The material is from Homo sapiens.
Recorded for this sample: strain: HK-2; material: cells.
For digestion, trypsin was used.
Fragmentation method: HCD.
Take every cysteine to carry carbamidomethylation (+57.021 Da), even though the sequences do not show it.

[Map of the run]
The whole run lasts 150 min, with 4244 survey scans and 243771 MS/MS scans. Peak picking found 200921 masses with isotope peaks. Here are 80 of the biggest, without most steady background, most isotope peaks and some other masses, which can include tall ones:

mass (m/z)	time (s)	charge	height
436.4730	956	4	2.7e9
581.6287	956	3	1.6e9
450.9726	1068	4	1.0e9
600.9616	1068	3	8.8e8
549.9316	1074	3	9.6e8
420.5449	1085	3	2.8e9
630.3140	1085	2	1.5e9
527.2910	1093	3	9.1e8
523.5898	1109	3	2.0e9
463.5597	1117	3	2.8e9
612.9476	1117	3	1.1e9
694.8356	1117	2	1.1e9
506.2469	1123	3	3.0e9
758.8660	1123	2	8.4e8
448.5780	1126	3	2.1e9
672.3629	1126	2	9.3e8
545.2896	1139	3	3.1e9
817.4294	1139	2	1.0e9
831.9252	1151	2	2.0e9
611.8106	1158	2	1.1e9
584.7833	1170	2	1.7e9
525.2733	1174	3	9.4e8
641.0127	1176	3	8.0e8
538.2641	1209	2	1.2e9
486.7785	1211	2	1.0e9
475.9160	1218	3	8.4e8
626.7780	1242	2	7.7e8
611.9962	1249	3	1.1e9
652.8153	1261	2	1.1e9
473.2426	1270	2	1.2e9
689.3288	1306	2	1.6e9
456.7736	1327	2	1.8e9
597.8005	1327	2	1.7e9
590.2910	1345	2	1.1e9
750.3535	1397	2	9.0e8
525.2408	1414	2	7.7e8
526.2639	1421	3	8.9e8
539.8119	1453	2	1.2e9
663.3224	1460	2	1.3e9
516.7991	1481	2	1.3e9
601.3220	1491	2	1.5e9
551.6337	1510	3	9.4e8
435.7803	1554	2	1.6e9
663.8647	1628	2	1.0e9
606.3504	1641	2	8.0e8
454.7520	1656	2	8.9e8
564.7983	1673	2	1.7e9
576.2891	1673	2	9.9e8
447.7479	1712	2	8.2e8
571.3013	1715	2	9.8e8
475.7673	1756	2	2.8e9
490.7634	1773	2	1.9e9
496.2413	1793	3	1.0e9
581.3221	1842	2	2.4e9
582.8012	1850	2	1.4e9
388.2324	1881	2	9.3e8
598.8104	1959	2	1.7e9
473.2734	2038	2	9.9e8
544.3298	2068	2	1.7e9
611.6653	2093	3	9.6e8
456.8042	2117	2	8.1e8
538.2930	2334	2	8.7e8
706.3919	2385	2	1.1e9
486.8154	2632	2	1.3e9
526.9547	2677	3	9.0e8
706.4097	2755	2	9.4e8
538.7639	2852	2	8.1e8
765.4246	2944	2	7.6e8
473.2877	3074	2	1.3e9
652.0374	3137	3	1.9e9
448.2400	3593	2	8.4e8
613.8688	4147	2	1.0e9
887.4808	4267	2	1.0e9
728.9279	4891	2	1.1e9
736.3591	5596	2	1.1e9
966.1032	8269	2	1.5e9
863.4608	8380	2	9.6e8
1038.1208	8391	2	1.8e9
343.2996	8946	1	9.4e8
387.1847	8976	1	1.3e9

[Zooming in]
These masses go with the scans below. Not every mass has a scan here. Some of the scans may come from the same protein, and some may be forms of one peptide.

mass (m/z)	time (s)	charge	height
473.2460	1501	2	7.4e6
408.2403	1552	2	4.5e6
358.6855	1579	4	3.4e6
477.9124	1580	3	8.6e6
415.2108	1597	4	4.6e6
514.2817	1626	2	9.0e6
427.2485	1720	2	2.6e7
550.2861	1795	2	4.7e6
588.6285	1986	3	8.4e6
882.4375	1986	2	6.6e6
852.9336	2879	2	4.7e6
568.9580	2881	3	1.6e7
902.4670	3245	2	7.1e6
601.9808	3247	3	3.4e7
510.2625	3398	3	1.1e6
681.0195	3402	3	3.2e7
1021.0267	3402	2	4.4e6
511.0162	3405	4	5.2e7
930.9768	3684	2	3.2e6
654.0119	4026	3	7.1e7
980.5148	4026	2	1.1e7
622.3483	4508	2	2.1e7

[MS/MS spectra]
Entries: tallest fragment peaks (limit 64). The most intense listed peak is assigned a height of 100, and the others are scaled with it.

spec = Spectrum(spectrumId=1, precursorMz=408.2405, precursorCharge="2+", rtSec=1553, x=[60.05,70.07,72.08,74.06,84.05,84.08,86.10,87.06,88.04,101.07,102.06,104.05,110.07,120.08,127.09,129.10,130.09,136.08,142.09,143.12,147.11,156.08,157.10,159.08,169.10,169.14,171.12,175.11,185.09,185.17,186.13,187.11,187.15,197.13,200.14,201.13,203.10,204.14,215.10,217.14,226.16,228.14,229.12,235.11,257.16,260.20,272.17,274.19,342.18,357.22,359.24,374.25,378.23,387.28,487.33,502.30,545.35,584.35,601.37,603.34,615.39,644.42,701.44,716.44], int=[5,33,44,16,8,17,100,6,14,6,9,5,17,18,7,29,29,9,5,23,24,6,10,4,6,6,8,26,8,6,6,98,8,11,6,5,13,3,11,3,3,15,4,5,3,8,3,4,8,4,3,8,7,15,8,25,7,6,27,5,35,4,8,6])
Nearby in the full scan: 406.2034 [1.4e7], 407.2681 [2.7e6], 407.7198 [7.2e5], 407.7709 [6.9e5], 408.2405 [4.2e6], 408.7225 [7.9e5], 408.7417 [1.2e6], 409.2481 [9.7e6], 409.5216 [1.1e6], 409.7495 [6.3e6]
Putative peptide: DVNLNLK, 0.98
Source protein: Neuroblast differentiation-associated protein AHNAK (AHNAK, Q09666)
Ions assigned: 72.08 imm V | 84.08 imm K-NH3 | 86.10 imm L/I | 87.06 imm N | 88.04 a(1) | 129.10 y(1)-H2O | 130.09 y(1)-NH3 | 147.11 y(1) | 187.11 a(2) | 200.14 NL-CO internal | 215.10 b(2) | 228.14 NL internal | 260.20 y(2) | 342.18 NLN internal | 357.22 y(3)-NH3 | 374.25 y(3) | 487.33 y(4) | 584.35 y(5)-NH3 | 601.37 y(5)

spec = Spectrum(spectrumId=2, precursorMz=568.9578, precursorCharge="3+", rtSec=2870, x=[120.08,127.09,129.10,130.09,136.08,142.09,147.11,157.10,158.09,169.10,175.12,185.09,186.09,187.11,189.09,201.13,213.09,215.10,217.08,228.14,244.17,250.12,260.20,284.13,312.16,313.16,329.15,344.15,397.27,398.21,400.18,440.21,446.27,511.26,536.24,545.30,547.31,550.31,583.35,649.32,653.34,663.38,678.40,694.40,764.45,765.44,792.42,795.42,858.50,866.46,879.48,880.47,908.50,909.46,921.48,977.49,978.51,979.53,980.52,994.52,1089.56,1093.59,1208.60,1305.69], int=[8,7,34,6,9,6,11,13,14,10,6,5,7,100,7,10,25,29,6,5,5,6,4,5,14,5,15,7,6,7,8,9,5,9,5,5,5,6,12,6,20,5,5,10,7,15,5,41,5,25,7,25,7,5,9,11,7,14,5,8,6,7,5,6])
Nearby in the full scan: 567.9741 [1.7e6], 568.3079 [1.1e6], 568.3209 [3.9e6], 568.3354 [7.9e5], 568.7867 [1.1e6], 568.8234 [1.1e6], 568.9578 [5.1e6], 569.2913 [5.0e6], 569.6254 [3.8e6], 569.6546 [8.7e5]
Putative peptide: DVNAPDVQAPDWHLK, 0.99
Source protein: Neuroblast differentiation-associated protein AHNAK (AHNAK, Q09666)
Ions assigned: 129.10 y(1)-H2O | 130.09 y(1)-NH3 | 147.11 y(1) | 158.09 NA-CO internal | 169.10 AP internal | 185.09 PD-CO internal | 186.09 NA internal | 187.11 a(2) | 213.09 PD internal | 215.10 b(2) | 228.14 VQ internal | 260.20 y(2) | 312.16 PDV internal | 329.15 b(3) | 397.27 y(3) | 398.21 y(6)^2 | 400.18 b(4) | 511.26 PDVQA internal | 583.35 y(4) | 649.32 PDWHL internal | 653.34 y(11)^2 | 795.42 y(6) | 866.46 y(7) | 977.49 y(8)-NH3 | 994.52 y(8) | 1093.59 y(9) | 1208.60 y(10) | 1305.69 y(11)

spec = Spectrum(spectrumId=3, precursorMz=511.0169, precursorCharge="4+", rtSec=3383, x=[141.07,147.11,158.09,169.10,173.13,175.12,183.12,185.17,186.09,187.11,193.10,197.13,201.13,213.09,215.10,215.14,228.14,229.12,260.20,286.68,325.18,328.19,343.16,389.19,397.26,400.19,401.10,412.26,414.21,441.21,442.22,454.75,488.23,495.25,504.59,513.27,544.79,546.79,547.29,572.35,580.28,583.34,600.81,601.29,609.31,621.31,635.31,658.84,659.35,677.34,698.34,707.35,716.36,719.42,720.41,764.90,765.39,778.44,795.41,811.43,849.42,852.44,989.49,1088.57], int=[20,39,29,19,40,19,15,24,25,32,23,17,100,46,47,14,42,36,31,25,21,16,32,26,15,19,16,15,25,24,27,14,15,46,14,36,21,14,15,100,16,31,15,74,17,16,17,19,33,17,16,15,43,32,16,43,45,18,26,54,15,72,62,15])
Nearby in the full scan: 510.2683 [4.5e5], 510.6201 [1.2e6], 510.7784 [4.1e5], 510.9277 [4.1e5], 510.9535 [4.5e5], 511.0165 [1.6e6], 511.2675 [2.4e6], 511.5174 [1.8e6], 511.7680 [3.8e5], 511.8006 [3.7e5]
Putative peptide: VDINAPDVEVHGPDWHLK, 0.99
Source protein: Neuroblast differentiation-associated protein AHNAK (AHNAK, Q09666)
Ions assigned: 147.11 y(1) | 187.11 a(2) | 215.10 b(2) | 260.20 y(2) | 328.19 b(3) | 343.16 DIN internal | 397.26 y(3) | 442.22 b(4) | 495.25 y(8)^2 | 513.27 b(5) | 544.79 y(9)^2 | 583.34 y(4) | 609.31 y(10)^2 | 658.84 y(11)^2 | 707.35 b(7)-H2O | 716.36 y(12)^2 | 764.90 y(13)^2 | 795.41 y(6) | 852.44 y(7) | 989.49 y(8) | 1088.57 y(9)
Further peaks fit a co-eluting peptide: KDEDIPLFPVQTK (3+), giving 572.35 y(5) | 601.29 b(5) | 698.34 b(6) | 719.42 y(6) | 811.43 b(7)

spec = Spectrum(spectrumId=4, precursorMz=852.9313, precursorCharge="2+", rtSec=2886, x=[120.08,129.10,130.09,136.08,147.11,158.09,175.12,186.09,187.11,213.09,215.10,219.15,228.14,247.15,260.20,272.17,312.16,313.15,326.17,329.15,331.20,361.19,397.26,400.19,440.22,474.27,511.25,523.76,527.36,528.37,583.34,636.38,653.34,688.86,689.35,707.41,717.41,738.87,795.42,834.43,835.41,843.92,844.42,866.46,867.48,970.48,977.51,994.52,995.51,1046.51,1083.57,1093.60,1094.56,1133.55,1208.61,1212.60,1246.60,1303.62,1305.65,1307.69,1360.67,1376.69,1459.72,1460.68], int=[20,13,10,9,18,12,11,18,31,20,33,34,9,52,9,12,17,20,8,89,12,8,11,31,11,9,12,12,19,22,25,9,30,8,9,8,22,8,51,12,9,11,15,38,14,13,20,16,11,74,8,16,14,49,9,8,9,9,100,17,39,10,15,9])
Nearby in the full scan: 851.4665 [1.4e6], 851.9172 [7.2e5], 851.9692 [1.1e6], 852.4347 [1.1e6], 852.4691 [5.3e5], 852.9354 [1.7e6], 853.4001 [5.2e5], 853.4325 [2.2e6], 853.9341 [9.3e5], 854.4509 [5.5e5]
The same neutral mass as scan 2, at another charge and at about the same time. Shared peaks include that scan's y(3), y(4), y(6), y(7), y(8), y(9), y(10) and y(11)^2.
Putative peptide: DVNAPDVQAPDWHLK, 0.99
Source protein: Neuroblast differentiation-associated protein AHNAK (AHNAK, Q09666)
Ions assigned: 129.10 y(1)-H2O | 130.09 y(1)-NH3 | 147.11 y(1) | 158.09 NA-CO internal | 186.09 NA internal | 187.11 a(2) | 213.09 PD internal | 215.10 b(2) | 228.14 VQ internal | 260.20 y(2) | 312.16 PDV internal | 329.15 b(3) | 397.26 y(3) | 400.19 b(4) | 440.22 PDVQ internal | 511.25 PDVQA internal | 583.34 y(4) | 653.34 y(11)^2 | 688.86 y(12)^2 | 795.42 y(6) | 843.92 prec-H2O^2 | 844.42 prec-NH3^2 | 866.46 y(7) | 977.51 y(8)-NH3 | 994.52 y(8) | 1093.60 y(9) | 1208.61 y(10) | 1305.65 y(11) | 1376.69 y(12)

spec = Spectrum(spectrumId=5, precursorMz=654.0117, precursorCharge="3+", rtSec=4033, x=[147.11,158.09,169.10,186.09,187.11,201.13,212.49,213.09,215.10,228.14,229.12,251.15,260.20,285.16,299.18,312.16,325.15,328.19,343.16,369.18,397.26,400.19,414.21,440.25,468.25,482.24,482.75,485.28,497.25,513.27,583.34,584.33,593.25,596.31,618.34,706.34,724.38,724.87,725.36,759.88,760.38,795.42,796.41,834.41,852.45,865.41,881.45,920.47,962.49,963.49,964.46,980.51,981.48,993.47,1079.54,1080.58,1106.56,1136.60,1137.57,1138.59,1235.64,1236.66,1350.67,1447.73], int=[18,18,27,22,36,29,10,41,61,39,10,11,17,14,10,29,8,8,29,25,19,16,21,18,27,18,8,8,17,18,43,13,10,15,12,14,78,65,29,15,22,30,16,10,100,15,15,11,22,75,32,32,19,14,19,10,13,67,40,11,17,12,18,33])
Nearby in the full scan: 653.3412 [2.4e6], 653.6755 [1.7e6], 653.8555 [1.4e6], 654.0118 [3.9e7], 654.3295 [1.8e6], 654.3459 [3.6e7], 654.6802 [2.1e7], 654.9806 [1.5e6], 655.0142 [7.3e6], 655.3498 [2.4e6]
Putative peptide: VDINAPDVGVQGPDWHLK, 0.99
Source protein: Neuroblast differentiation-associated protein AHNAK (AHNAK, Q09666)
Ions assigned: 147.11 y(1) | 158.09 NA-CO internal | 169.10 AP internal | 186.09 NA internal | 187.11 a(2) | 213.09 PD internal | 215.10 b(2) | 228.14 IN internal | 251.15 HL internal | 260.20 y(2) | 285.16 GVQ internal | 299.18 INA internal | 312.16 PDV internal | 328.19 b(3) | 343.16 DIN internal | 397.26 y(3) | 468.25 PDVGV internal | 482.24 y(8)-NH3^2 | 485.28 a(5) | 513.27 b(5) | 583.34 y(4) | 596.31 PDVGVQ internal | 618.34 y(11)^2 | 724.38 y(13)^2 | 725.36 b(7) | 759.88 y(14)^2 | 760.38 y(14)^2+i | 795.42 y(6) | 834.41 y(7)-H2O | 852.45 y(7) | 881.45 b(9) | 962.49 b(10)-H2O | 963.49 b(10)-NH3 | 980.51 b(10) | 1079.54 y(9) | 1136.60 y(10) | 1235.64 y(11) | 1350.67 y(12) | 1447.73 y(13)

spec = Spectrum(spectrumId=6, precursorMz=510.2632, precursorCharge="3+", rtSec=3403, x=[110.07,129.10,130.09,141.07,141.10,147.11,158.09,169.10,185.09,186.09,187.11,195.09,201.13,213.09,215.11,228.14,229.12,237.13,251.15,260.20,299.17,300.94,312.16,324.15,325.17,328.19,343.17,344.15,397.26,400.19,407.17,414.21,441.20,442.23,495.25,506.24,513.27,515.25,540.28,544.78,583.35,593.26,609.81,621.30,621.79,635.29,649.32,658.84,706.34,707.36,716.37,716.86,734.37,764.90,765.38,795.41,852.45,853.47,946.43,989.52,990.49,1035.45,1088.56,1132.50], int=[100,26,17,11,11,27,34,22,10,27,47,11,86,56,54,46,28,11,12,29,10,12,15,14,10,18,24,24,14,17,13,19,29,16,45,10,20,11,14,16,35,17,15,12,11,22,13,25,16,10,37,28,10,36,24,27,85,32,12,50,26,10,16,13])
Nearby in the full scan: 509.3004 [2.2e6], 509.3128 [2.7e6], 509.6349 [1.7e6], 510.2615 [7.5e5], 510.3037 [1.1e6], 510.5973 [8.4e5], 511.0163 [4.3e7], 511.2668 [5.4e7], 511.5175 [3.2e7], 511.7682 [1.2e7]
Relative to scan 3, the neutral mass is about 512.27 Da lighter. The peaks in common include scan 3's y(6), y(7), y(8), y(8)^2, y(9), y(9)^2, y(11)^2 and y(12)^2.
Putative peptide: PDVEVHGPDWHLK, 0.99
Source protein: Neuroblast differentiation-associated protein AHNAK (AHNAK, Q09666)
Ions assigned: 110.07 imm H | 129.10 y(1)-H2O | 130.09 y(1)-NH3 | 147.11 y(1) | 185.09 a(2) | 213.09 b(2) | 260.20 y(2) | 312.16 b(3) | 328.19 VEV internal | 397.26 y(3) | 407.17 HGPD internal | 441.20 b(4) | 495.25 y(8)^2 | 540.28 b(5) | 544.78 y(9)^2 | 583.35 y(4) | 635.29 b(11)^2 | 649.32 PDWHL internal | 658.84 y(11)^2 | 707.36 y(12)-H2O^2 | 716.37 y(12)^2 | 734.37 b(7) | 795.41 y(6) | 852.45 y(7) | 946.43 b(9) | 989.52 y(8) | 1088.56 y(9) | 1132.50 b(10)

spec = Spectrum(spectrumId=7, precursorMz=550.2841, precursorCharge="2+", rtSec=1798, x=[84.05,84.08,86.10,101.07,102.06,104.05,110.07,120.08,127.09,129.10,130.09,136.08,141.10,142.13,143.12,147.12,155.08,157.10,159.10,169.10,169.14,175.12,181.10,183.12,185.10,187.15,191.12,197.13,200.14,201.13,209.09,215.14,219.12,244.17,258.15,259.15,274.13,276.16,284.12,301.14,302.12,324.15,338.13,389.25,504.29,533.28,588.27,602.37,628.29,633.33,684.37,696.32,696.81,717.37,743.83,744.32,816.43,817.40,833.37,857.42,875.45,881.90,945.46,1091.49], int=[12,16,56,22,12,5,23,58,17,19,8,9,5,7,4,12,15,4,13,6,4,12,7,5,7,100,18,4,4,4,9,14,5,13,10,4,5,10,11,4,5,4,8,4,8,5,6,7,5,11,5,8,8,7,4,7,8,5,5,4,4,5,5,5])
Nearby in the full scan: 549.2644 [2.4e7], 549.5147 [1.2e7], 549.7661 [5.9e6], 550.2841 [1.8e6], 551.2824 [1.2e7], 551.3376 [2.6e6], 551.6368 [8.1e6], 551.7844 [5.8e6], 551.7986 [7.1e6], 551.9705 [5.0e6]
Putative peptide: GPEVDMNLPK, 0.70 or something else, 0.30
Source protein: Neuroblast differentiation-associated protein AHNAK (AHNAK, Q09666), if the peptide is right
Ions assigned: 84.05 imm E-H2O | 84.08 imm K-NH3 | 86.10 imm L/I | 102.06 imm E | 104.05 imm M | 127.09 a(2) | 129.10 y(1)-H2O | 130.09 y(1)-NH3 | 147.12 y(1) | 155.08 b(2) | 244.17 y(2) | 284.12 b(3) | 717.37 y(6) | 816.43 y(7)

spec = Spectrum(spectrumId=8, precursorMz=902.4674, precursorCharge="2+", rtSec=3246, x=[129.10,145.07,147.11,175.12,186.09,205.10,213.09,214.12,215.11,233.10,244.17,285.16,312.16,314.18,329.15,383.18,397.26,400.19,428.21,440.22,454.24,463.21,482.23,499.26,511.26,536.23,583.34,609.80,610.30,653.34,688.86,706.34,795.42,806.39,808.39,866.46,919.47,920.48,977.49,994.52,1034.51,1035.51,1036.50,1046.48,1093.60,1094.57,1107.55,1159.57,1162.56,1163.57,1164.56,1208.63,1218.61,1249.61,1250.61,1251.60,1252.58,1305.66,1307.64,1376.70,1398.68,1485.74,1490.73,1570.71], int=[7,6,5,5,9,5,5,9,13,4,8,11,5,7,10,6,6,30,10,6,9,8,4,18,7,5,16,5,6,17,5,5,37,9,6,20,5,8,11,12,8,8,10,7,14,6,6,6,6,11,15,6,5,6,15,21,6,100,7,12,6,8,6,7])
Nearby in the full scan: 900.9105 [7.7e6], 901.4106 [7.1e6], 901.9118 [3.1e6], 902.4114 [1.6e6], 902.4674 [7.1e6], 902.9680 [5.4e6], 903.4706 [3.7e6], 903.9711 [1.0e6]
Against scan 2, this peptide measures about 99.07 Da heavier. Shared peaks include that scan's y(1), y(3), y(4), y(6), y(7), y(8), y(9) and y(11)^2. Moved by the same mass: scan 2's b(2) to 314.18 (b(3) here), b(3) to 428.21 (b(4) here), b(4) to 499.26 (b(5) here).
Putative peptide: VDVNAPDVQAPDWHLK, 0.99
Source protein: Neuroblast differentiation-associated protein AHNAK (AHNAK, Q09666)
Ions assigned: 129.10 y(1)-H2O | 147.11 y(1) | 186.09 NA internal | 213.09 PD internal | 214.12 VN internal | 215.11 b(2) | 285.16 VNA internal | 312.16 PDV internal | 314.18 b(3) | 329.15 DVN internal | 397.26 y(3) | 400.19 DVNA internal | 428.21 b(4) | 440.22 PDVQ internal | 482.23 b(5)-NH3 | 499.26 b(5) | 511.26 PDVQA internal | 583.34 y(4) | 653.34 y(11)^2 | 688.86 y(12)^2 | 795.42 y(6) | 866.46 y(7) | 977.49 y(8)-NH3 | 994.52 y(8) | 1093.60 y(9) | 1208.63 y(10) | 1305.66 y(11) | 1376.70 y(12) | 1490.73 y(13)

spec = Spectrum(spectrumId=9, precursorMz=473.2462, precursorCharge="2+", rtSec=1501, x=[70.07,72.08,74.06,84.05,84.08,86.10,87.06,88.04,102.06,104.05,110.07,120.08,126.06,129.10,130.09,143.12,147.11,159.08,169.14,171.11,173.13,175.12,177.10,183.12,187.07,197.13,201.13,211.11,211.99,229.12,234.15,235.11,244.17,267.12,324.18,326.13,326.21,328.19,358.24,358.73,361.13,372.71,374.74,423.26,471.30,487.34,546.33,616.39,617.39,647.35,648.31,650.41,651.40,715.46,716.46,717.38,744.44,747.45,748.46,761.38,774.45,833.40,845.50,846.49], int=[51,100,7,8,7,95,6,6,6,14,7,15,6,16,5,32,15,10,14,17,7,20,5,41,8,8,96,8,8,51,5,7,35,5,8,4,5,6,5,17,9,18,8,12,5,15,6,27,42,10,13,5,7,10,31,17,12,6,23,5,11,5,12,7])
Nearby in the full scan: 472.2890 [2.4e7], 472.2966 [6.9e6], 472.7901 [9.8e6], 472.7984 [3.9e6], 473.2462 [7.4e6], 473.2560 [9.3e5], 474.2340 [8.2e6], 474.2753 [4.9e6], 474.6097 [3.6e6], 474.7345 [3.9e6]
Putative peptide: no reliable match

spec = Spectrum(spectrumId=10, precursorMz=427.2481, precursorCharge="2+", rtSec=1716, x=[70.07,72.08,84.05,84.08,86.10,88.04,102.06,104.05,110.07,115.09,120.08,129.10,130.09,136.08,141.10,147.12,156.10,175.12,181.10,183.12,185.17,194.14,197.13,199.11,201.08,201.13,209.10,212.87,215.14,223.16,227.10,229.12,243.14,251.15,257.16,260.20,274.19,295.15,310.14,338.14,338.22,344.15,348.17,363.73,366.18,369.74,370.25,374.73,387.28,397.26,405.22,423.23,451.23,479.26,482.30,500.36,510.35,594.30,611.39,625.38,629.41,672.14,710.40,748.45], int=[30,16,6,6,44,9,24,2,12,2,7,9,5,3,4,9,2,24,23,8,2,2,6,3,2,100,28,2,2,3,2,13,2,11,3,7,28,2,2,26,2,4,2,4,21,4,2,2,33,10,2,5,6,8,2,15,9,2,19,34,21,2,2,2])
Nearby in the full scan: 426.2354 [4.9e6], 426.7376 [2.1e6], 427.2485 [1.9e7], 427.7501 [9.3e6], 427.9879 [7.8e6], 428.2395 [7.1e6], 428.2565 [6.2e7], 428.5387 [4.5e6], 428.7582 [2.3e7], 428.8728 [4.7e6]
Putative peptide: DLDLHLK, 0.98
Source protein: Neuroblast differentiation-associated protein AHNAK (AHNAK, Q09666)
Ions assigned: 84.08 imm K-NH3 | 86.10 imm L/I | 88.04 a(1) | 110.07 imm H | 129.10 y(1)-H2O | 130.09 y(1)-NH3 | 147.12 y(1) | 201.13 a(2) | 229.12 b(2) | 260.20 y(2) | 344.15 b(3) | 366.18 DLH internal | 369.74 y(6)^2 | 397.26 y(3) | 510.35 y(4) | 594.30 b(5) | 625.38 y(5)

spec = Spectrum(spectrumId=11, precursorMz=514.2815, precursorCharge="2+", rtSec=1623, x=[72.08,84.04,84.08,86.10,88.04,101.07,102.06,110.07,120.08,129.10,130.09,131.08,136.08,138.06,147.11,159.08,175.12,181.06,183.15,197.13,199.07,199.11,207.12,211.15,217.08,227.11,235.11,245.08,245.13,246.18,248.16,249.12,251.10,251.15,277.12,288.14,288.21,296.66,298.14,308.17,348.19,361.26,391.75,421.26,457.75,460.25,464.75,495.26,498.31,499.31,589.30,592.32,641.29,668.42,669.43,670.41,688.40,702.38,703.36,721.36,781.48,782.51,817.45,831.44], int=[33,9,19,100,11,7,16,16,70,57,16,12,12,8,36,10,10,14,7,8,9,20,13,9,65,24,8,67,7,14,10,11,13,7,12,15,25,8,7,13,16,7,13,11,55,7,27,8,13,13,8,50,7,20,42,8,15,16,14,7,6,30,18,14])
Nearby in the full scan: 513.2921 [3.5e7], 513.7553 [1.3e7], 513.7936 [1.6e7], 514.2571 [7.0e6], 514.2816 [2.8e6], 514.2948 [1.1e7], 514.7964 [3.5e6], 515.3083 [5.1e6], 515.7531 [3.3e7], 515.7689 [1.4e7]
Putative peptide: VPELEGDLR, 0.95
Source protein: Neuroblast differentiation-associated protein AHNAK (AHNAK, Q09666)
Ions assigned: 72.08 imm V | 84.04 imm E-H2O | 86.10 imm L/I | 88.04 imm D | 102.06 imm E | 175.12 y(1) | 197.13 b(2) | 288.21 y(2) | 460.25 y(4) | 464.75 y(8)^2 | 589.30 y(5) | 702.38 y(6) | 831.44 y(7)

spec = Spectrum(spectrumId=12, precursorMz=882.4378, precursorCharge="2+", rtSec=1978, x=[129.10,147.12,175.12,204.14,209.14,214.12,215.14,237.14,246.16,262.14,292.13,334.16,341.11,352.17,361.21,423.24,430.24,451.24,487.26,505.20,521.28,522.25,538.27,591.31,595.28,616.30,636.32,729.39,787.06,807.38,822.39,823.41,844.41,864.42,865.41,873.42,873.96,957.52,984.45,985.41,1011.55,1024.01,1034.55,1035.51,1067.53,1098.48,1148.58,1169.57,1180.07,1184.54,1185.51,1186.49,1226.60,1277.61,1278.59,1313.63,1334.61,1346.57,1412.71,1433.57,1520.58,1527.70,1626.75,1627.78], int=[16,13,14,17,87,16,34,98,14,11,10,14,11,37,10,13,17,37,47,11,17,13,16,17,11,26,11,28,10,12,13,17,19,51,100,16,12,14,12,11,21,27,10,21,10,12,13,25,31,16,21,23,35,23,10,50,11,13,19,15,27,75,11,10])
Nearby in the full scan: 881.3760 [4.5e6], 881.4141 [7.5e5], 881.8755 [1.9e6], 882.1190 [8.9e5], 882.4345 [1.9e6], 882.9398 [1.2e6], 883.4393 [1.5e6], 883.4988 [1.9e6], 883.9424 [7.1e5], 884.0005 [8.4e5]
Putative peptide: HVDVSGPDIDIEGPEGK, 0.99
Source protein: Neuroblast differentiation-associated protein AHNAK (AHNAK, Q09666)
Ions assigned: 129.10 y(1)-H2O | 147.12 y(1) | 204.14 y(2) | 209.14 a(2) | 237.14 b(2) | 334.16 b(3)-H2O | 352.17 b(3) | 423.24 a(4) | 430.24 y(4) | 451.24 b(4) | 487.26 y(5) | 538.27 b(5) | 595.28 b(6) | 616.30 y(6) | 729.39 y(7) | 807.38 b(8) | 844.41 y(8) | 873.42 prec-H2O^2 | 1035.51 b(10) | 1148.58 b(11) | 1169.57 y(11) | 1226.60 y(12) | 1277.61 b(12) | 1313.63 y(13) | 1334.61 b(13) | 1412.71 y(14) | 1527.70 y(15) | 1626.75 y(16)

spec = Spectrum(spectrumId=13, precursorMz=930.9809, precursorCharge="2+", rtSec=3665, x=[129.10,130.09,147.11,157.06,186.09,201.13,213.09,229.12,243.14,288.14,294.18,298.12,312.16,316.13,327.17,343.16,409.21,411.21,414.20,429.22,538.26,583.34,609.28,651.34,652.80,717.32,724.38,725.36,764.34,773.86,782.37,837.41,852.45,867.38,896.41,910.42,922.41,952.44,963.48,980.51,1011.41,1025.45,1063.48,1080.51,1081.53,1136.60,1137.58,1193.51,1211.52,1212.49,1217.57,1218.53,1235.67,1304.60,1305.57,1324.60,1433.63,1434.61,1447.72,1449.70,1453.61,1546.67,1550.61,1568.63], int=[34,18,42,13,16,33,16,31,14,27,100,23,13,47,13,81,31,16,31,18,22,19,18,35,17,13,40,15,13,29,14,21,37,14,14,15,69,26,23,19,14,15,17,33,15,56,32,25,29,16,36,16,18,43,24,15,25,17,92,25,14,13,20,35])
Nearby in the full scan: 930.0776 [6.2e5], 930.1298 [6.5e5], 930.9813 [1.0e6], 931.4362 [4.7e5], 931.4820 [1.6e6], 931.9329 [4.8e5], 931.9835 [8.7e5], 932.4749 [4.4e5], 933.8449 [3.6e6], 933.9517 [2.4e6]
Against scan 5, this peptide measures about 99.07 Da lighter. Shared peaks include scan 5's y(1), y(4), y(7), y(10) and y(13)^2. Moved by the same mass: that scan's b(3) to 229.12 (b(2) here), b(5) to 414.20 (b(4) here), b(9) to 782.37 (b(8) here).
Putative peptide: DINAPDVGVQGPDWHLK, 0.99
Source protein: Neuroblast differentiation-associated protein AHNAK (AHNAK, Q09666)
Ions assigned: 129.10 y(1)-H2O | 130.09 y(1)-NH3 | 147.11 y(1) | 201.13 a(2) | 229.12 b(2) | 312.16 PDV internal | 343.16 b(3) | 414.20 b(4) | 583.34 y(4) | 724.38 y(13)^2 | 725.36 b(7) | 782.37 b(8) | 852.45 y(7) | 963.48 y(8)-NH3 | 980.51 y(8) | 1136.60 y(10) | 1235.67 y(11)

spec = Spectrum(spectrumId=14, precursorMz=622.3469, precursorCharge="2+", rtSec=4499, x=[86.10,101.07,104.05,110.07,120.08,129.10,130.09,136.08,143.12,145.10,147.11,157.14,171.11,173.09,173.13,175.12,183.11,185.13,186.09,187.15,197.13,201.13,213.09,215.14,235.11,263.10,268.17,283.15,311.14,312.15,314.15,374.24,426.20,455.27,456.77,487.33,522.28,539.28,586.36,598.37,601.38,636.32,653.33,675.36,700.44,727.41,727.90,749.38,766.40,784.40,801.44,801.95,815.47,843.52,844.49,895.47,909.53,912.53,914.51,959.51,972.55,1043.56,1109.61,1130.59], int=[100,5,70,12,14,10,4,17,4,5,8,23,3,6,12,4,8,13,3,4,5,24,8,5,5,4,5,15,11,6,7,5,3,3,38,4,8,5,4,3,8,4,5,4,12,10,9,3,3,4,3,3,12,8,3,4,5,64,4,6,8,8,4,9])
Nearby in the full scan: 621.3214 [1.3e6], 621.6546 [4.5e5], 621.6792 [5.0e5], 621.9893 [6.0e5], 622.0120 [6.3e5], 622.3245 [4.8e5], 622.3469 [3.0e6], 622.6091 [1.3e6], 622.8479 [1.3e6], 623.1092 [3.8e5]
Relative to scan 1, the neutral mass is about 428.21 Da heavier. Shared peaks include that scan's y(1), y(3), y(4) and y(5).
Putative peptide: ISMPDVNLNLK, 0.99
Source protein: Neuroblast differentiation-associated protein AHNAK (AHNAK, Q09666)
Ions assigned: 86.10 imm L/I | 104.05 imm M | 129.10 y(1)-H2O | 130.09 y(1)-NH3 | 147.11 y(1) | 173.13 a(2) | 183.11 b(2)-H2O | 201.13 b(2) | 213.09 PD internal | 314.15 b(3)-H2O | 374.24 y(3) | 426.20 PDVN internal | 455.27 NLNL internal | 456.77 y(8)^2 | 487.33 y(4) | 522.28 y(9)^2 | 539.28 PDVNL internal | 601.38 y(5) | 653.33 PDVNLN internal | 700.44 y(6) | 815.47 y(7) | 912.53 y(8) | 1043.56 y(9) | 1130.59 y(10)

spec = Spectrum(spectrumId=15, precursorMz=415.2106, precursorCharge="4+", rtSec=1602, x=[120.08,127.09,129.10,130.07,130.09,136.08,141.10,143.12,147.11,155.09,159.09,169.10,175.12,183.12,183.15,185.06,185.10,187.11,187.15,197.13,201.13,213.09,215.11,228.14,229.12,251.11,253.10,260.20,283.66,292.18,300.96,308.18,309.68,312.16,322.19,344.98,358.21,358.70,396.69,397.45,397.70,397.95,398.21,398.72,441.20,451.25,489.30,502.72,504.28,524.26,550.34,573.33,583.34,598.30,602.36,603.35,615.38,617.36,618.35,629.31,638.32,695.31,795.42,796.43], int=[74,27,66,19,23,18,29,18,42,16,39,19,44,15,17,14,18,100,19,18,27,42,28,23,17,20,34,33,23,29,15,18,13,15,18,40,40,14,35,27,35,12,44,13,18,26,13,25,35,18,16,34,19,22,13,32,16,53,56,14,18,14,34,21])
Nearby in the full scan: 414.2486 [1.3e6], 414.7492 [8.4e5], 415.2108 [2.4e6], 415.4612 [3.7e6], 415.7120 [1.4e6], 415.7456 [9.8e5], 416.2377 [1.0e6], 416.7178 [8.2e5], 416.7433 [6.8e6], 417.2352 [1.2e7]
Putative peptide: APDVEVHDPDWHLK, 0.99
Source protein: Neuroblast differentiation-associated protein AHNAK (AHNAK, Q09666)
Ions assigned: 129.10 y(1)-H2O | 130.09 y(1)-NH3 | 141.10 a(2) | 147.11 y(1) | 159.09 imm W | 169.10 b(2) | 260.20 y(2) | 283.66 y(4)-NH3^2 | 292.18 y(4)^2 | 312.16 PDV internal | 397.45 y(13)^4 | 397.70 y(13)^4+i | 398.21 y(6)^2 | 441.20 PDVE internal | 524.26 y(8)^2 | 583.34 y(4) | 629.31 y(10)-H2O^2 | 638.32 y(10)^2 | 795.42 y(6)

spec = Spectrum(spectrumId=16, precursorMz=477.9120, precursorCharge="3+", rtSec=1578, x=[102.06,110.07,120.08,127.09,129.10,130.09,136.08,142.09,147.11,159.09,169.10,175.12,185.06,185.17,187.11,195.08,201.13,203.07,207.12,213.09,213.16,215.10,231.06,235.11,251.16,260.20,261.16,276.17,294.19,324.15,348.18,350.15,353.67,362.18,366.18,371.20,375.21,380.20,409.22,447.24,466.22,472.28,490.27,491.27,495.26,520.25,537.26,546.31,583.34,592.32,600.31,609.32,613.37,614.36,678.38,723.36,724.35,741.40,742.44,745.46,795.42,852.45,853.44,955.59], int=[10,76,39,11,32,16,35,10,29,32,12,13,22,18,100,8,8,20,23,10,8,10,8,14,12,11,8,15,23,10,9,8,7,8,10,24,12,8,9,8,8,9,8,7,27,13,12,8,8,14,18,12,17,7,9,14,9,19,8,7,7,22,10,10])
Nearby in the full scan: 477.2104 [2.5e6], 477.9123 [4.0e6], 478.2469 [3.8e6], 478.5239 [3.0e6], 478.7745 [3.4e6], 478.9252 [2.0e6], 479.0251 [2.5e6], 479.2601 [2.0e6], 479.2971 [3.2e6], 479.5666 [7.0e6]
Against scan 6, the neutral mass is about 97.05 Da lighter. The peaks in common include that scan's y(1), y(2), y(4), y(6), y(7) and y(8)^2. Moved by the same mass: that scan's b(3) to 215.10 (b(2) here).
Putative peptide: DVEVHGPDWHLK, 0.99
Source protein: Neuroblast differentiation-associated protein AHNAK (AHNAK, Q09666)
Ions assigned: 102.06 imm E | 110.07 imm H | 129.10 y(1)-H2O | 130.09 y(1)-NH3 | 147.11 y(1) | 159.09 imm W | 187.11 a(2) | 215.10 b(2) | 260.20 y(2) | 366.18 EVH internal | 495.26 y(8)^2 | 583.34 y(4) | 600.31 y(10)-H2O^2 | 609.32 y(10)^2 | 795.42 y(6) | 852.45 y(7)

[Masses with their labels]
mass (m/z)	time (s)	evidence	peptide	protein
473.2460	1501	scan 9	unknown	-
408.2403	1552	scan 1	DVNLNLK	AHNAK
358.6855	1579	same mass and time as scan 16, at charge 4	DVEVHGPDWHLK	AHNAK
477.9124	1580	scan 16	DVEVHGPDWHLK	AHNAK
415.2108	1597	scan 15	APDVEVHDPDWHLK	AHNAK
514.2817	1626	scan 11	VPELEGDLR	AHNAK
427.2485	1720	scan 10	DLDLHLK	AHNAK
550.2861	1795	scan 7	GPEVDMNLPK (uncertain)	AHNAK, if the peptide is right
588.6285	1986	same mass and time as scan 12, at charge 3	HVDVSGPDIDIEGPEGK	AHNAK
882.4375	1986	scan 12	HVDVSGPDIDIEGPEGK	AHNAK
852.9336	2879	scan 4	DVNAPDVQAPDWHLK	AHNAK
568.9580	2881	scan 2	DVNAPDVQAPDWHLK	AHNAK
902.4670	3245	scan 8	VDVNAPDVQAPDWHLK	AHNAK
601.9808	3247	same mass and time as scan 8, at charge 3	VDVNAPDVQAPDWHLK	AHNAK
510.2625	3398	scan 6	PDVEVHGPDWHLK	AHNAK
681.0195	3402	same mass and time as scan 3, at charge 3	VDINAPDVEVHGPDWHLK	AHNAK
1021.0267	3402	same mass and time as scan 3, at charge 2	VDINAPDVEVHGPDWHLK	AHNAK
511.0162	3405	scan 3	VDINAPDVEVHGPDWHLK	AHNAK
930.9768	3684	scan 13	DINAPDVGVQGPDWHLK	AHNAK
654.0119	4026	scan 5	VDINAPDVGVQGPDWHLK	AHNAK
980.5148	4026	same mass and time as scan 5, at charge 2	VDINAPDVGVQGPDWHLK	AHNAK
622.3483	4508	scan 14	ISMPDVNLNLK	AHNAK

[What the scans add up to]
- Scans 1, 2, 3, 4, 5, 6, 8, 10, 11, 12, 13, 14, 15 and 16: 13 peptides of Neuroblast differentiation-associated protein AHNAK (AHNAK, Q09666). These scans cover residues 1492-1509, 1698-1711, 1803-1811, 2184-2194, 2390-2396, 2419-2435, 2494-2509 and 2620-2637 of its 5890 residues. Scan 7 may belong here too.